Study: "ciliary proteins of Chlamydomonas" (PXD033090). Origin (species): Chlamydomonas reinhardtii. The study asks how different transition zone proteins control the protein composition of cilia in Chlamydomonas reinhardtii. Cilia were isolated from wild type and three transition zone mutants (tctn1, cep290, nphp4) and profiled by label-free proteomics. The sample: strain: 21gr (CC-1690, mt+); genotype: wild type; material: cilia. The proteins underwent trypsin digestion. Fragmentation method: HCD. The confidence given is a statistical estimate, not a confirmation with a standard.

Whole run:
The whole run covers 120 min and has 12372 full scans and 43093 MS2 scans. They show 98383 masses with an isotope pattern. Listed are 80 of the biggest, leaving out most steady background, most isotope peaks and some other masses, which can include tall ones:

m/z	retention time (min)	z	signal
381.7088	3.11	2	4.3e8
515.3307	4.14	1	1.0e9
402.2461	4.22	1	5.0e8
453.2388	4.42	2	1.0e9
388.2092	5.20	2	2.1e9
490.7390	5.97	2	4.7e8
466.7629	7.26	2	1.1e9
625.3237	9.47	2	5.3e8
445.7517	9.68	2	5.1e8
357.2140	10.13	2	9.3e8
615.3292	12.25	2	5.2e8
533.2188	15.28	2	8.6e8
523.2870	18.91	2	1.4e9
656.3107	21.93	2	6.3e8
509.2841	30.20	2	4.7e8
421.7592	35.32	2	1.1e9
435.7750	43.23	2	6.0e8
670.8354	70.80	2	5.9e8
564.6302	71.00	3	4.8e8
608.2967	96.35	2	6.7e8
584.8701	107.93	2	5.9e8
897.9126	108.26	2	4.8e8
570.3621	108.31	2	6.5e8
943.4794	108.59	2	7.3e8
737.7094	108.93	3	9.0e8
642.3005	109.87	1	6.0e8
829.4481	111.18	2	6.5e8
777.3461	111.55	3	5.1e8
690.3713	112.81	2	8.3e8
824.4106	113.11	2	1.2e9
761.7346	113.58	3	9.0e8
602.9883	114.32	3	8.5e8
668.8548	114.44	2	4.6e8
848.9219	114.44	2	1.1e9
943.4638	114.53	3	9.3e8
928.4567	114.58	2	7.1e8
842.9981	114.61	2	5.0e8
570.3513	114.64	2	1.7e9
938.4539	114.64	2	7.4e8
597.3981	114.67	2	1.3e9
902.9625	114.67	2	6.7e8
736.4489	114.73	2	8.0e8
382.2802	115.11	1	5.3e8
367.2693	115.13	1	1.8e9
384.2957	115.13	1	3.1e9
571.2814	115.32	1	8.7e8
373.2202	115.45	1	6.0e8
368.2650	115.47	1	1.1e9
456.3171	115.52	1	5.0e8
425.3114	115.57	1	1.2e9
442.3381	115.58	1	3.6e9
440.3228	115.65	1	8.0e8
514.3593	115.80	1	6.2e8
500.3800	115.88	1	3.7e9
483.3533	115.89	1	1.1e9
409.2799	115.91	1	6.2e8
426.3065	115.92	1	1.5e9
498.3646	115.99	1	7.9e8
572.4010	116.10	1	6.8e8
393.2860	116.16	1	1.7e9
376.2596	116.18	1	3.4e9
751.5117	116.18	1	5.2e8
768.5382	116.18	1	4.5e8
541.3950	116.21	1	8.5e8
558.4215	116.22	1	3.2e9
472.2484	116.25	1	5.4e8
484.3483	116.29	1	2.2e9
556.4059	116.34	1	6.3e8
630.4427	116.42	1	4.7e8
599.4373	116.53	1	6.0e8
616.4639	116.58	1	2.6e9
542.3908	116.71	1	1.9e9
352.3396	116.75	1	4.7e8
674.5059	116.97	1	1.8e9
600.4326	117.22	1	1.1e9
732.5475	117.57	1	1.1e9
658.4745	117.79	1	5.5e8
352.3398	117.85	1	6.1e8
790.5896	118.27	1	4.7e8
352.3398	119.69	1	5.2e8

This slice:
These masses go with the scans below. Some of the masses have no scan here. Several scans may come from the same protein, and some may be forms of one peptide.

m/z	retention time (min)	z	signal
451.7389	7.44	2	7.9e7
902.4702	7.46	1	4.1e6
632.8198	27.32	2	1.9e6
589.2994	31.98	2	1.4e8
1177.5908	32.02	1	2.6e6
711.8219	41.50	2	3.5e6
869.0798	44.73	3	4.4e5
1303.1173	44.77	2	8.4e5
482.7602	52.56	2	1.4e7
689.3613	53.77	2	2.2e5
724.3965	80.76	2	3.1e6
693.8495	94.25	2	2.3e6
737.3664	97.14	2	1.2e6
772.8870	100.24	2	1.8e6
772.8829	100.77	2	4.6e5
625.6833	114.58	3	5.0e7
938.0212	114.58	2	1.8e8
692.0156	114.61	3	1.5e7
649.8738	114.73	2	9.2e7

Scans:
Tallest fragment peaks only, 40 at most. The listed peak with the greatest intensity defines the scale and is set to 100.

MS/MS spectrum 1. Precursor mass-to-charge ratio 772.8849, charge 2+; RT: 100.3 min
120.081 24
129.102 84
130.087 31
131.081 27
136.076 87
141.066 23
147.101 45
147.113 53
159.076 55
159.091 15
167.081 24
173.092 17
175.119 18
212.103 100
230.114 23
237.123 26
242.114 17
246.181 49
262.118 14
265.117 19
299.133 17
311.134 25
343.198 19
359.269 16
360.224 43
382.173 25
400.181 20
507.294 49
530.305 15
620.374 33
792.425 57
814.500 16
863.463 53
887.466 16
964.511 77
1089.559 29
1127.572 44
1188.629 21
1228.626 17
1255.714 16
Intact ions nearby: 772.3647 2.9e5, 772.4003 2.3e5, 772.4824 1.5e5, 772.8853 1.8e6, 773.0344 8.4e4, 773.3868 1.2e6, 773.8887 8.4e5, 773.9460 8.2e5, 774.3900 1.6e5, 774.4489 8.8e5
Plausible peptides:
#1 ASASTYTAGDIFNVK, 0.99
Protein: Uncharacterized protein (CHLRE_09g392867v5, A0A2K3DCH9)
Assignments: {"120.081": "imm F", "129.102": "y1-H2O", "130.087": "y1-NH3", "131.081": "a2", "136.076": "imm Y", "141.066": "b2-H2O", "147.113": "y1", "159.076": "b2", "173.092": "int(TA)", "212.103": "b3-H2O", "230.114": "b3", "237.123": "int(TY-CO)", "246.181": "y2", "262.118": "int(FN)", "265.117": "int(TY)", "299.133": "b4-H2O", "343.198": "y3-NH3", "360.224": "y3", "400.181": "b5-H2O", "507.294": "y4", "620.374": "y5", "792.425": "y7", "863.463": "y8", "964.511": "y9", "1127.572": "y10", "1228.626": "y11"}

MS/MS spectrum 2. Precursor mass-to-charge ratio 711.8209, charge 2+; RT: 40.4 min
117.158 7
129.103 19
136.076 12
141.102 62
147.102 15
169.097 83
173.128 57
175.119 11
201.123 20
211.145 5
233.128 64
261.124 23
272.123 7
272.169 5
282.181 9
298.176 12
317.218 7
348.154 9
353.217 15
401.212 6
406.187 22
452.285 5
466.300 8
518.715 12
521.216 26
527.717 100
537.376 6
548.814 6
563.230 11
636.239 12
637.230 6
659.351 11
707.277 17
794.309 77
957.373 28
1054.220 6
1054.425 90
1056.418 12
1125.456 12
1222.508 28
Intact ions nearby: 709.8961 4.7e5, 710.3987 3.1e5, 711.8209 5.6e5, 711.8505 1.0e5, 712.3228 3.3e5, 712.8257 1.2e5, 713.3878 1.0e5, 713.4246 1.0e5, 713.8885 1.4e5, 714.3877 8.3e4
Plausible peptides:
#1 SIPAPYSADDC(+57.02)AR, 0.99
Protein: Uncharacterized protein (CHLRE_09g392867v5, A0A2K3DCH9)
Assignments: {"136.076": "imm Y", "141.102": "int(PA-CO)", "169.097": "int(PA)", "173.128": "a2", "175.119": "y1", "201.123": "b2", "211.145": "int(IP)", "233.128": "int(PY-CO)", "261.124": "int(PY)", "282.181": "int(IPA)", "298.176": "b3", "348.154": "int(PYS)", "406.187": "y3", "518.715": "y9-H2O²⁺", "521.216": "y4", "527.717": "y9²⁺", "563.230": "y10²⁺", "636.239": "y5", "707.277": "y6", "794.309": "y7", "957.373": "y8", "1054.425": "y9", "1125.456": "y10", "1222.508": "y11"}

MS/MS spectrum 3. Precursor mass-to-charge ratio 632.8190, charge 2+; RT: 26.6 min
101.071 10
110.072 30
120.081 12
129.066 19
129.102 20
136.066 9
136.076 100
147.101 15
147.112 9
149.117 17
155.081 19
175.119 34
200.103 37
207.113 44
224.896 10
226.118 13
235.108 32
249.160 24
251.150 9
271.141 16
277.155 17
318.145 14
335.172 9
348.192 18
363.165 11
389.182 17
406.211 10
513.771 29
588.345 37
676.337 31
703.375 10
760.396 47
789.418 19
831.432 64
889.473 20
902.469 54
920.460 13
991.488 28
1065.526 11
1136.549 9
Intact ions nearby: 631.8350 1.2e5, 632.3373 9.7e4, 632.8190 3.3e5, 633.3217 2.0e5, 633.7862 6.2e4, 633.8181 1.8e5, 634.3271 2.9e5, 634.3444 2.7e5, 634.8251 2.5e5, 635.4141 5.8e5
Plausible peptides:
#1 GAAYAAGDTVNVR, 0.99
Protein: Uncharacterized protein (CHLRE_09g392867v5, A0A2K3DCH9)
Assignments: {"101.071": "a2", "129.066": "b2", "136.076": "imm Y", "175.119": "y1", "200.103": "b3", "207.113": "int(AY-CO)", "235.108": "int(AY)", "335.172": "a4", "363.165": "b4", "588.345": "y5", "703.375": "y6", "760.396": "y7", "831.432": "y8", "902.469": "y9", "1065.526": "y10"}

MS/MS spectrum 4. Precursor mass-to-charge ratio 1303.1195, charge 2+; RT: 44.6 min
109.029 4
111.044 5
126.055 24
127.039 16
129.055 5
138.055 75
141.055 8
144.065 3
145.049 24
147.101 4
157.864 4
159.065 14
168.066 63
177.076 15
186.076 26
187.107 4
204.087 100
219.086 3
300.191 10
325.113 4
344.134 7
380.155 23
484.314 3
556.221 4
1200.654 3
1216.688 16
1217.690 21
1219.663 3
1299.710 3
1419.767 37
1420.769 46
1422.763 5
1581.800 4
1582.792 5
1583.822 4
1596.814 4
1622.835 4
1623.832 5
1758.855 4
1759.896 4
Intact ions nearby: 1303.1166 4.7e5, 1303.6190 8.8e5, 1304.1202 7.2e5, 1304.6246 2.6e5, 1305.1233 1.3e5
Plausible peptides:
#1 SVIIAAANSTAAK with an N-glycan of about 1388 Da, composition not settled, taking the precursor as the M+1 isotope peak, 0.90
Protein: Uncharacterized protein (CHLRE_09g392867v5, A0A2K3DCH9)
Assignments: {"138.055": "HexNAc fragment", "144.065": "HexNAc fragment", "168.066": "HexNAc-2H2O", "186.076": "HexNAc-H2O", "187.107": "b2", "204.087": "HexNAc", "300.191": "b3", "484.314": "b5", "1216.688": "Y0", "1217.690": "Y0 M+1", "1419.767": "Y1", "1420.769": "Y1 M+1", "1622.835": "Y2", "1623.832": "Y2 M+1"}

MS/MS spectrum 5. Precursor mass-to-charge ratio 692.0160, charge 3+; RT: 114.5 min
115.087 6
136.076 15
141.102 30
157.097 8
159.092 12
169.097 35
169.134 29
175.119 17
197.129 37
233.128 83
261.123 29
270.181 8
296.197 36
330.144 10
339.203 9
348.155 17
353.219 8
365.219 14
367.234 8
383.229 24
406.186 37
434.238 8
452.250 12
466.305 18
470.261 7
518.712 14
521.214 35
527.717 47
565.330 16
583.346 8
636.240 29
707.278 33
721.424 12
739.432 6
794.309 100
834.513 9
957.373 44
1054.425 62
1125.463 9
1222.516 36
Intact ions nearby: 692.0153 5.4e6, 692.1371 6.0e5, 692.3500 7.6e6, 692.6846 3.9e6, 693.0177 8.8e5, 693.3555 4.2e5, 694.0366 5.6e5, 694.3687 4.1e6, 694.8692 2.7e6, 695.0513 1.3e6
Relative to scan 2, the neutral mass is about 651.40 Da heavier. Shared peaks include that scan's y5, y6, y7, y8, y9, y9²⁺, y10 and y11.
Plausible peptides:
#1 VGLPVVSSIPAPYSADDC(+57.02)AR, 0.99
Protein: Uncharacterized protein (CHLRE_09g392867v5, A0A2K3DCH9)
Assignments: {"136.076": "imm Y", "141.102": "int(PA-CO)", "157.097": "b2", "169.097": "int(PA)", "169.134": "int(PV-CO)", "175.119": "y1", "197.129": "int(PV)", "233.128": "int(PY-CO)", "261.123": "int(PY)", "270.181": "b3", "296.197": "int(PVV)", "330.144": "int(PYS-H2O)", "348.155": "int(PYS)", "367.234": "b4", "383.229": "int(PVVS)", "406.186": "y3", "466.305": "b5", "470.261": "int(PVVSS)", "518.712": "y9-H2O²⁺", "521.214": "y4", "527.717": "y9²⁺", "583.346": "int(PVVSSI)", "636.240": "y5", "707.278": "y6", "721.424": "b8-H2O", "739.432": "b8", "794.309": "y7", "834.513": "b9-H2O", "957.373": "y8", "1054.425": "y9", "1125.463": "y10", "1222.516": "y11"}

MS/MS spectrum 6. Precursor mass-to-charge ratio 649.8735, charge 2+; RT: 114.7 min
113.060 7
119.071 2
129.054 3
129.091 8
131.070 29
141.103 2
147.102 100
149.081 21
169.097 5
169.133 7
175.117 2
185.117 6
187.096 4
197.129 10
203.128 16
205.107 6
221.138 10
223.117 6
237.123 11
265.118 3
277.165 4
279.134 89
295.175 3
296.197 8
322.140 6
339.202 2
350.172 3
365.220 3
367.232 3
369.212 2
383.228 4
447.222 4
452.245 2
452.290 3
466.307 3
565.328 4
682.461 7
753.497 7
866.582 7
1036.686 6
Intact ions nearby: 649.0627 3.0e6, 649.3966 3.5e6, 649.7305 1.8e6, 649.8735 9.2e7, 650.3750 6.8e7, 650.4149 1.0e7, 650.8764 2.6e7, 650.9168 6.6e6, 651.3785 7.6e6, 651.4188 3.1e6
Relative to scan 5, this peptide measures about 775.29 Da lighter. Recurring here: scan 5's b4 and b5. Shifted by that mass: that scan's y9 to 279.134 (y2 here), y10 to 350.172 (y3 here), y11 to 447.222 (y4 here).
Plausible peptides:
#1 VGLPVVSSIPAPY, 0.80
Protein: Uncharacterized protein (CHLRE_09g392867v5, A0A2K3DCH9), if the peptide is right
Assignments: {"279.134": "y2", "296.197": "int(PVV)", "350.172": "y3", "367.232": "b4", "369.212": "int(SIPA)", "383.228": "int(PVVS)", "447.222": "y4", "466.307": "b5"}

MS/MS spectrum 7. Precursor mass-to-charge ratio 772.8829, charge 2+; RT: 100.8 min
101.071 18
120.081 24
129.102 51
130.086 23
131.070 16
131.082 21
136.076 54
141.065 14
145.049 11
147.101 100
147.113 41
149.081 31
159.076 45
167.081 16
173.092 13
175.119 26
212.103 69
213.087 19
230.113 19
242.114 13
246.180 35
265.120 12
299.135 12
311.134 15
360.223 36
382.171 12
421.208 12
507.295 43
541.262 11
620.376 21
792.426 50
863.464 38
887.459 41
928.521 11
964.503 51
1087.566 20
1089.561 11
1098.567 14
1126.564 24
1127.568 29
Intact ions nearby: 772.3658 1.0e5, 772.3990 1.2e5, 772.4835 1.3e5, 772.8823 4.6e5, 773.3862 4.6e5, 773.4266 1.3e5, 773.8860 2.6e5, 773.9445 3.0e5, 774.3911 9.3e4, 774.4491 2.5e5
The same precursor as scan 1. The peaks in common include that scan's y2, y3, y4, y5, y7, y8, y9 and y10.
Plausible peptides:
#1 ASASTYTAGDIFNVK, 0.99
Protein: Uncharacterized protein (CHLRE_09g392867v5, A0A2K3DCH9)
Assignments: {"120.081": "imm F", "129.102": "y1-H2O", "130.086": "y1-NH3", "131.082": "a2", "136.076": "imm Y", "141.065": "b2-H2O", "147.113": "y1", "159.076": "b2", "173.092": "int(TA)", "212.103": "b3-H2O", "230.113": "b3", "246.180": "y2", "265.120": "int(TY)", "299.135": "b4-H2O", "360.223": "y3", "507.295": "y4", "620.376": "y5", "792.426": "y7", "863.464": "y8", "964.503": "y9", "1127.568": "y10"}

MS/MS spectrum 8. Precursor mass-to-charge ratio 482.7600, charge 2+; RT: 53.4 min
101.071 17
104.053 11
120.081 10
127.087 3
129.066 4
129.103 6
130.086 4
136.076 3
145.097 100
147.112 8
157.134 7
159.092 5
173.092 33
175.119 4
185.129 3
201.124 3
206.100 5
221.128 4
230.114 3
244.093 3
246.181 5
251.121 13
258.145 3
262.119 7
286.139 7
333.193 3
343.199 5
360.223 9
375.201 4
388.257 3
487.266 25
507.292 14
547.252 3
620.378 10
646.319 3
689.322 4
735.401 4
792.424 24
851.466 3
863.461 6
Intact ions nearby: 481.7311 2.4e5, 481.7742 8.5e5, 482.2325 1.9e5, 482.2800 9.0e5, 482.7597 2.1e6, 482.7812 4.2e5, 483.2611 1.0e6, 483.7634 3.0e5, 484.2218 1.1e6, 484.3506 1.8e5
Against scan 7, this peptide measures about 580.25 Da lighter. The peaks in common include that scan's y1, y2, y3, y4, y5, y7 and y8.
Plausible peptides:
#1 TAGDIFNVK, 0.99
Protein: Uncharacterized protein (CHLRE_09g392867v5, A0A2K3DCH9)
Assignments: {"101.071": "int(AG-CO)", "120.081": "imm F", "129.066": "int(AG)", "129.103": "y1-H2O", "130.086": "y1-NH3", "145.097": "a2", "147.112": "y1", "173.092": "b2", "230.114": "b3", "244.093": "int(AGD)", "246.181": "y2", "262.119": "int(FN)", "286.139": "int(GDI)", "343.199": "y3-NH3", "360.223": "y3", "375.201": "int(IFN)", "507.292": "y4", "620.378": "y5", "735.401": "y6", "792.424": "y7", "863.461": "y8"}

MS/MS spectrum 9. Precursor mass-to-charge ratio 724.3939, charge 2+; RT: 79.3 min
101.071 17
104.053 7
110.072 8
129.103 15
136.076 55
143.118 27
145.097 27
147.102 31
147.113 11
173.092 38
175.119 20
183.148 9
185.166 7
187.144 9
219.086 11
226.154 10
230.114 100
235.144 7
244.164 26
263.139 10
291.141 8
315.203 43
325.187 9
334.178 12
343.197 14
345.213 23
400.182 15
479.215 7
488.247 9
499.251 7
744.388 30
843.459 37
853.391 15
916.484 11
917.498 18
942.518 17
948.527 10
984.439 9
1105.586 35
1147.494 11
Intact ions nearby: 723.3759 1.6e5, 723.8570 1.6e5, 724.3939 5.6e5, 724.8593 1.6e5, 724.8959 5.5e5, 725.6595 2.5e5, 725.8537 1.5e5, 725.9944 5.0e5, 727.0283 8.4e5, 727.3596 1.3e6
Plausible peptides:
#1 TAGIYVVGDQVTPK, 0.99
Protein: Uncharacterized protein (CHLRE_09g392867v5, A0A2K3DCH9)
Assignments: {"101.071": "imm Q", "129.103": "y1-H2O", "136.076": "imm Y", "145.097": "a2", "147.113": "y1", "173.092": "b2", "226.154": "y2-H2O", "230.114": "b3", "235.144": "int(YV-CO)", "244.164": "y2", "263.139": "int(YV)", "315.203": "a4", "325.187": "b4-H2O", "334.178": "int(GIY)", "343.197": "b4", "345.213": "y3", "400.182": "int(VGDQ)", "488.247": "b5-H2O", "744.388": "y7", "843.459": "y8", "942.518": "y9", "1105.586": "y10"}

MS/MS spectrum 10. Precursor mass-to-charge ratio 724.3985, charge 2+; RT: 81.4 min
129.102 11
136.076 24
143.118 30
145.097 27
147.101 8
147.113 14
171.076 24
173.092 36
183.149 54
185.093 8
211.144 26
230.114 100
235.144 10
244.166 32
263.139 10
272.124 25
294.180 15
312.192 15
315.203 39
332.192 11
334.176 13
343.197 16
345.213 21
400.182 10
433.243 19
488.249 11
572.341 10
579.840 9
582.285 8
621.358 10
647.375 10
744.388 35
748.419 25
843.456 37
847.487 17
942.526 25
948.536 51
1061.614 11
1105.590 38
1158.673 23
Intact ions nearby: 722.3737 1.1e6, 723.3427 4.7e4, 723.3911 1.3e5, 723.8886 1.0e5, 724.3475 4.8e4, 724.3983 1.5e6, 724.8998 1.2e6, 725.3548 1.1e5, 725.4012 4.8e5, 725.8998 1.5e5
The same precursor as scan 9, but 2 min later. Recurring here: that scan's b4, y1, y2, y3, y7, y8, y9 and y10.
Plausible peptides:
#1 TAGIYVVGDQVTPK, 0.90
Protein: Uncharacterized protein (CHLRE_09g392867v5, A0A2K3DCH9)
Assignments: {"129.102": "y1-H2O", "136.076": "imm Y", "145.097": "a2", "147.113": "y1", "173.092": "b2", "230.114": "b3", "235.144": "int(YV-CO)", "244.166": "y2", "263.139": "int(YV)", "272.124": "int(VGD)", "315.203": "a4", "334.176": "int(GIY)", "343.197": "b4", "345.213": "y3", "400.182": "int(VGDQ)", "433.243": "int(GIYV)", "488.249": "b5-H2O", "572.341": "y5", "744.388": "y7", "843.456": "y8", "942.526": "y9", "1105.590": "y10"}

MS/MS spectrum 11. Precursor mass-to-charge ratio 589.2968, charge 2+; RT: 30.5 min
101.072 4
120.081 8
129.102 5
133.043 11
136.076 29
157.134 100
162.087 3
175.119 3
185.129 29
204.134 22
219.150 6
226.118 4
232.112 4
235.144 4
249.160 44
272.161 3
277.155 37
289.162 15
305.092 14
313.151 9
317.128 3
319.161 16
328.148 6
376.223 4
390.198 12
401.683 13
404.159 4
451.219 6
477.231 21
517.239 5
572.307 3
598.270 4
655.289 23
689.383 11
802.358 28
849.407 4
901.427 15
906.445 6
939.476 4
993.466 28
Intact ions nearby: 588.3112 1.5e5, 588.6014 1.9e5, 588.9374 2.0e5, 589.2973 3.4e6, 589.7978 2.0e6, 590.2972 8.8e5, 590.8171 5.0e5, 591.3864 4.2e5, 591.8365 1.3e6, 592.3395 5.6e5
Plausible peptides:
#1 AISGC(+57.02)VLSADGK, 0.99
Protein: Uncharacterized protein (CHLRE_09g392867v5, A0A2K3DCH9)
Assignments: {"129.102": "y1-H2O", "133.043": "imm C(cam)", "157.134": "a2", "185.129": "b2", "204.134": "y2", "272.161": "b3", "305.092": "int(SGC(+57.02))", "317.128": "int(GC(+57.02)V)", "319.161": "y3", "390.198": "y4", "404.159": "int(SGC(+57.02)V)", "477.231": "y5", "572.307": "y6-H2O", "689.383": "y7", "849.407": "y8", "993.466": "y10"}

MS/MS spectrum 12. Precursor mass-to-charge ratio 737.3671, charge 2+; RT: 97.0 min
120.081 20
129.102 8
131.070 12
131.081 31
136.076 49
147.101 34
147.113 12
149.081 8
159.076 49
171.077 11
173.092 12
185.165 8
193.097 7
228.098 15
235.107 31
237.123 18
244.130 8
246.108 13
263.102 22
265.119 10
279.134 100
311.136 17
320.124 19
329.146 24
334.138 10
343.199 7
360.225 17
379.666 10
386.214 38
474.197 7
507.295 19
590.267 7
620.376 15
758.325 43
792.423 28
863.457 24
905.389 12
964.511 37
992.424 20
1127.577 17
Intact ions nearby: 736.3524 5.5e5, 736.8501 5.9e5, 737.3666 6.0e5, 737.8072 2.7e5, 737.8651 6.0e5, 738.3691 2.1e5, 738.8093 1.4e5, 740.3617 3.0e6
Against scan 7, this peptide measures about 71.03 Da lighter. The peaks in common include scan 7's y1, y3, y4, y5, y7, y8, y9 and y10. Moved by the same mass: that scan's b3 to 159.076 (b2 here).
Plausible peptides:
#1 SASTYTAGDIFNVK, 0.99
Protein: Uncharacterized protein (CHLRE_09g392867v5, A0A2K3DCH9)
Assignments: {"120.081": "imm F", "129.102": "y1-H2O", "131.081": "a2", "136.076": "imm Y", "147.113": "y1", "159.076": "b2", "173.092": "int(TA)", "228.098": "b3-H2O", "237.123": "int(TY-CO)", "246.108": "b3", "265.119": "int(TY)", "329.146": "b4-H2O", "343.199": "y3-NH3", "360.225": "y3", "507.295": "y4", "620.376": "y5", "792.423": "y7", "863.457": "y8", "964.511": "y9", "1127.577": "y10"}

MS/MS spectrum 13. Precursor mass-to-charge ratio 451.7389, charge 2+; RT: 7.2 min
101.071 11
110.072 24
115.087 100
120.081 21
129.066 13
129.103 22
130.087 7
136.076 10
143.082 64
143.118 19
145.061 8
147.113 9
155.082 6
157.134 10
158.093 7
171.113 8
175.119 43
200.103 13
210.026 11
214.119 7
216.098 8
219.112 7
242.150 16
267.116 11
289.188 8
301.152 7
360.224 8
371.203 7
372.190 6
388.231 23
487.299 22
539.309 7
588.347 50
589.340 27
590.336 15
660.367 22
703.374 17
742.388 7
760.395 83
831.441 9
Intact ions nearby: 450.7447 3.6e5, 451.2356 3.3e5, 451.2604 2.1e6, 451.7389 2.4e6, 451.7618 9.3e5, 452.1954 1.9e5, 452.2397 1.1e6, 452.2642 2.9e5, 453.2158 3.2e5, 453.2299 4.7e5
Against scan 3, this peptide measures about 362.16 Da lighter. Recurring here: scan 3's y1, y5, y6, y7 and y8.
Plausible peptides:
#1 AAGDTVNVR, 0.99
Protein: Uncharacterized protein (CHLRE_09g392867v5, A0A2K3DCH9)
Assignments: {"101.071": "int(AG-CO)", "115.087": "a2", "129.066": "int(AG)", "143.082": "b2", "158.093": "y1-NH3", "175.119": "y1", "200.103": "b3", "214.119": "int(VN)", "371.203": "y3-NH3", "372.190": "y7-NH3²⁺", "388.231": "y3", "487.299": "y4", "588.347": "y5", "703.374": "y6", "742.388": "y7-H2O", "760.395": "y7", "831.441": "y8"}

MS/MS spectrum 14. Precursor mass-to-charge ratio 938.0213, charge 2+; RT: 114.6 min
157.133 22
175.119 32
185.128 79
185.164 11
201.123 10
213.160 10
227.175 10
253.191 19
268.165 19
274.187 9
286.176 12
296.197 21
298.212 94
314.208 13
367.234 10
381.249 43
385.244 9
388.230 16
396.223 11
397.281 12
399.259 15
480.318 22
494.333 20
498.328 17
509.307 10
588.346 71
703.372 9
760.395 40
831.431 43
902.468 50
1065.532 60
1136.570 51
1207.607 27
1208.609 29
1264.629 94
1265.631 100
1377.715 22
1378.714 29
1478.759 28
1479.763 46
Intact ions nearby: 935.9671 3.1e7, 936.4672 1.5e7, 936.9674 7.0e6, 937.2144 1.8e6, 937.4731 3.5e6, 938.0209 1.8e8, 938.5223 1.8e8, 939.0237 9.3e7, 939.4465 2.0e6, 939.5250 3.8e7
Relative to scan 3, the neutral mass is about 610.40 Da heavier. Shared peaks include that scan's y1, y5, y6, y7, y8, y9 and y10.
Plausible peptides:
#1 ALLVTLGAAYAAGDTVNVR, 0.99
Protein: Uncharacterized protein (CHLRE_09g392867v5, A0A2K3DCH9)
Assignments: {"157.133": "a2", "175.119": "y1", "185.128": "b2", "185.164": "int(LV-CO)", "201.123": "int(VT)", "213.160": "int(LV)", "227.175": "int(LL)", "274.187": "y2", "296.197": "int(LVT-H2O)", "298.212": "b3", "314.208": "int(LVT)", "388.230": "y3", "397.281": "b4", "480.318": "b5-H2O", "498.328": "b5", "588.346": "y5", "703.372": "y6", "760.395": "y7", "831.431": "y8", "902.468": "y9", "1065.532": "y10", "1136.570": "y11", "1207.607": "y12", "1208.609": "y12 M+1", "1264.629": "y13", "1265.631": "y13 M+1", "1377.715": "y14", "1378.714": "y14 M+1", "1478.759": "y15", "1479.763": "y15 M+1"}

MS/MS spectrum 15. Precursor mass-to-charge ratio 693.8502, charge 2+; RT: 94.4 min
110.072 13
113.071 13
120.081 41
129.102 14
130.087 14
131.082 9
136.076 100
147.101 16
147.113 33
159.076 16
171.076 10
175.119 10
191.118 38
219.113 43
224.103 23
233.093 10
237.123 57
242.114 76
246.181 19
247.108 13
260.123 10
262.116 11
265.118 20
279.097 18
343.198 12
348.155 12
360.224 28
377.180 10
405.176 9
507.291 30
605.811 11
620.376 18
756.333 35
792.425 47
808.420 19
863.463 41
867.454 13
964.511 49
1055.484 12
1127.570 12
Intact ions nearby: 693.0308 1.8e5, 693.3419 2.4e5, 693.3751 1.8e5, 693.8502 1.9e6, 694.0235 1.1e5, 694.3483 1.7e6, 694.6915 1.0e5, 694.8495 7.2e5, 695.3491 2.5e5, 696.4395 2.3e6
Compared with scan 12, this peptide measures about 87.03 Da lighter. Recurring here: that scan's y1, y3, y4, y5, y7, y8, y9 and y10. Shifted by that mass: scan 12's b3 to 159.076 (b2 here).
Plausible peptides:
#1 ASTYTAGDIFNVK, 0.99
Protein: Uncharacterized protein (CHLRE_09g392867v5, A0A2K3DCH9)
Assignments: {"120.081": "imm F", "129.102": "y1-H2O", "130.087": "y1-NH3", "131.082": "a2", "136.076": "imm Y", "147.113": "y1", "159.076": "b2", "237.123": "int(TY-CO)", "242.114": "b3-H2O", "246.181": "y2", "247.108": "int(TY-H2O)", "260.123": "b3", "262.116": "int(FN)", "265.118": "int(TY)", "343.198": "y3-NH3", "360.224": "y3", "405.176": "b4-H2O", "507.291": "y4", "605.811": "y11-H2O²⁺", "620.376": "y5", "792.425": "y7", "863.463": "y8", "964.511": "y9", "1127.570": "y10"}

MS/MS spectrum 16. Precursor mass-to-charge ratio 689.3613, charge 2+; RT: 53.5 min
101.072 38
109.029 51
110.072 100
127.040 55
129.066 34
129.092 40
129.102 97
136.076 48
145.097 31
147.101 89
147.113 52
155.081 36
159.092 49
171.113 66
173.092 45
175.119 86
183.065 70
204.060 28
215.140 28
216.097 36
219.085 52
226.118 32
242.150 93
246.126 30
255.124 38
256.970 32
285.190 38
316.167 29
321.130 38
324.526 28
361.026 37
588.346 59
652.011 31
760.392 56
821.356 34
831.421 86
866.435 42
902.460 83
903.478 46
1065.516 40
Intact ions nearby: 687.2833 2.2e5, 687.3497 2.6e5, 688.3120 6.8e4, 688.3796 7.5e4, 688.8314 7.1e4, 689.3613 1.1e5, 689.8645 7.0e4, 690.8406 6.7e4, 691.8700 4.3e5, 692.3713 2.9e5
Against scan 3, the neutral mass is about 113.08 Da heavier. Shared peaks include that scan's y1, y5, y7, y8, y9 and y10. Moved by the same mass: scan 3's b2 to 242.150 (b3 here).
Plausible peptides:
#1 LGAAYAAGDTVNVR, 0.99
Protein: Uncharacterized protein (CHLRE_09g392867v5, A0A2K3DCH9)
Assignments: {"136.076": "imm Y", "171.113": "b2", "175.119": "y1", "242.150": "b3", "588.346": "y5", "760.392": "y7", "831.421": "y8", "902.460": "y9", "1065.516": "y10"}

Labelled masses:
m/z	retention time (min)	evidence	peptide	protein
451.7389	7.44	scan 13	AAGDTVNVR	Uncharacterized protein (A0A2K3DCH9)
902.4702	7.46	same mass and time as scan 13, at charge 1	AAGDTVNVR	Uncharacterized protein (A0A2K3DCH9)
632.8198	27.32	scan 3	GAAYAAGDTVNVR	Uncharacterized protein (A0A2K3DCH9)
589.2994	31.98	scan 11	AISGC(+57.02)VLSADGK	Uncharacterized protein (A0A2K3DCH9)
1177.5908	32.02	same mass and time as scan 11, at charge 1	AISGC(+57.02)VLSADGK	Uncharacterized protein (A0A2K3DCH9)
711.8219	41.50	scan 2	SIPAPYSADDC(+57.02)AR	Uncharacterized protein (A0A2K3DCH9)
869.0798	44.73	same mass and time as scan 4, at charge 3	SVIIAAANSTAAK plus an N-glycan near 1388 Da; its composition is open, taking the precursor as the M+1 isotope peak	Uncharacterized protein (A0A2K3DCH9)
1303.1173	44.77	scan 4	SVIIAAANSTAAK with an N-glycan of about 1388 Da, composition not settled, taking the precursor as the M+1 isotope peak	Uncharacterized protein (A0A2K3DCH9)
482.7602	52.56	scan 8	TAGDIFNVK	Uncharacterized protein (A0A2K3DCH9)
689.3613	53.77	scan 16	LGAAYAAGDTVNVR	Uncharacterized protein (A0A2K3DCH9)
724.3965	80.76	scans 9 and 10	TAGIYVVGDQVTPK	Uncharacterized protein (A0A2K3DCH9)
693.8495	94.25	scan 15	ASTYTAGDIFNVK	Uncharacterized protein (A0A2K3DCH9)
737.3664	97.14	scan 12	SASTYTAGDIFNVK	Uncharacterized protein (A0A2K3DCH9)
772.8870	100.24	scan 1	ASASTYTAGDIFNVK	Uncharacterized protein (A0A2K3DCH9)
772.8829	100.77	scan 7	ASASTYTAGDIFNVK	Uncharacterized protein (A0A2K3DCH9)
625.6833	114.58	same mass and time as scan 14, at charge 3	ALLVTLGAAYAAGDTVNVR	Uncharacterized protein (A0A2K3DCH9)
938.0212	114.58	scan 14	ALLVTLGAAYAAGDTVNVR	Uncharacterized protein (A0A2K3DCH9)
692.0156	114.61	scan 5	VGLPVVSSIPAPYSADDC(+57.02)AR	Uncharacterized protein (A0A2K3DCH9)
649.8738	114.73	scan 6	VGLPVVSSIPAPY (uncertain)	Uncharacterized protein (A0A2K3DCH9), if the peptide is right

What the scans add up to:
- Scans 1, 2, 3, 4, 5, 7, 8, 9, 10, 11, 12, 13, 14, 15 and 16: 13 peptides of Uncharacterized protein (CHLRE_09g392867v5, A0A2K3DCH9). These scans cover residues 261-275, 312-375 and 471-484 of its 4389 residues. Scan 6 may belong here too.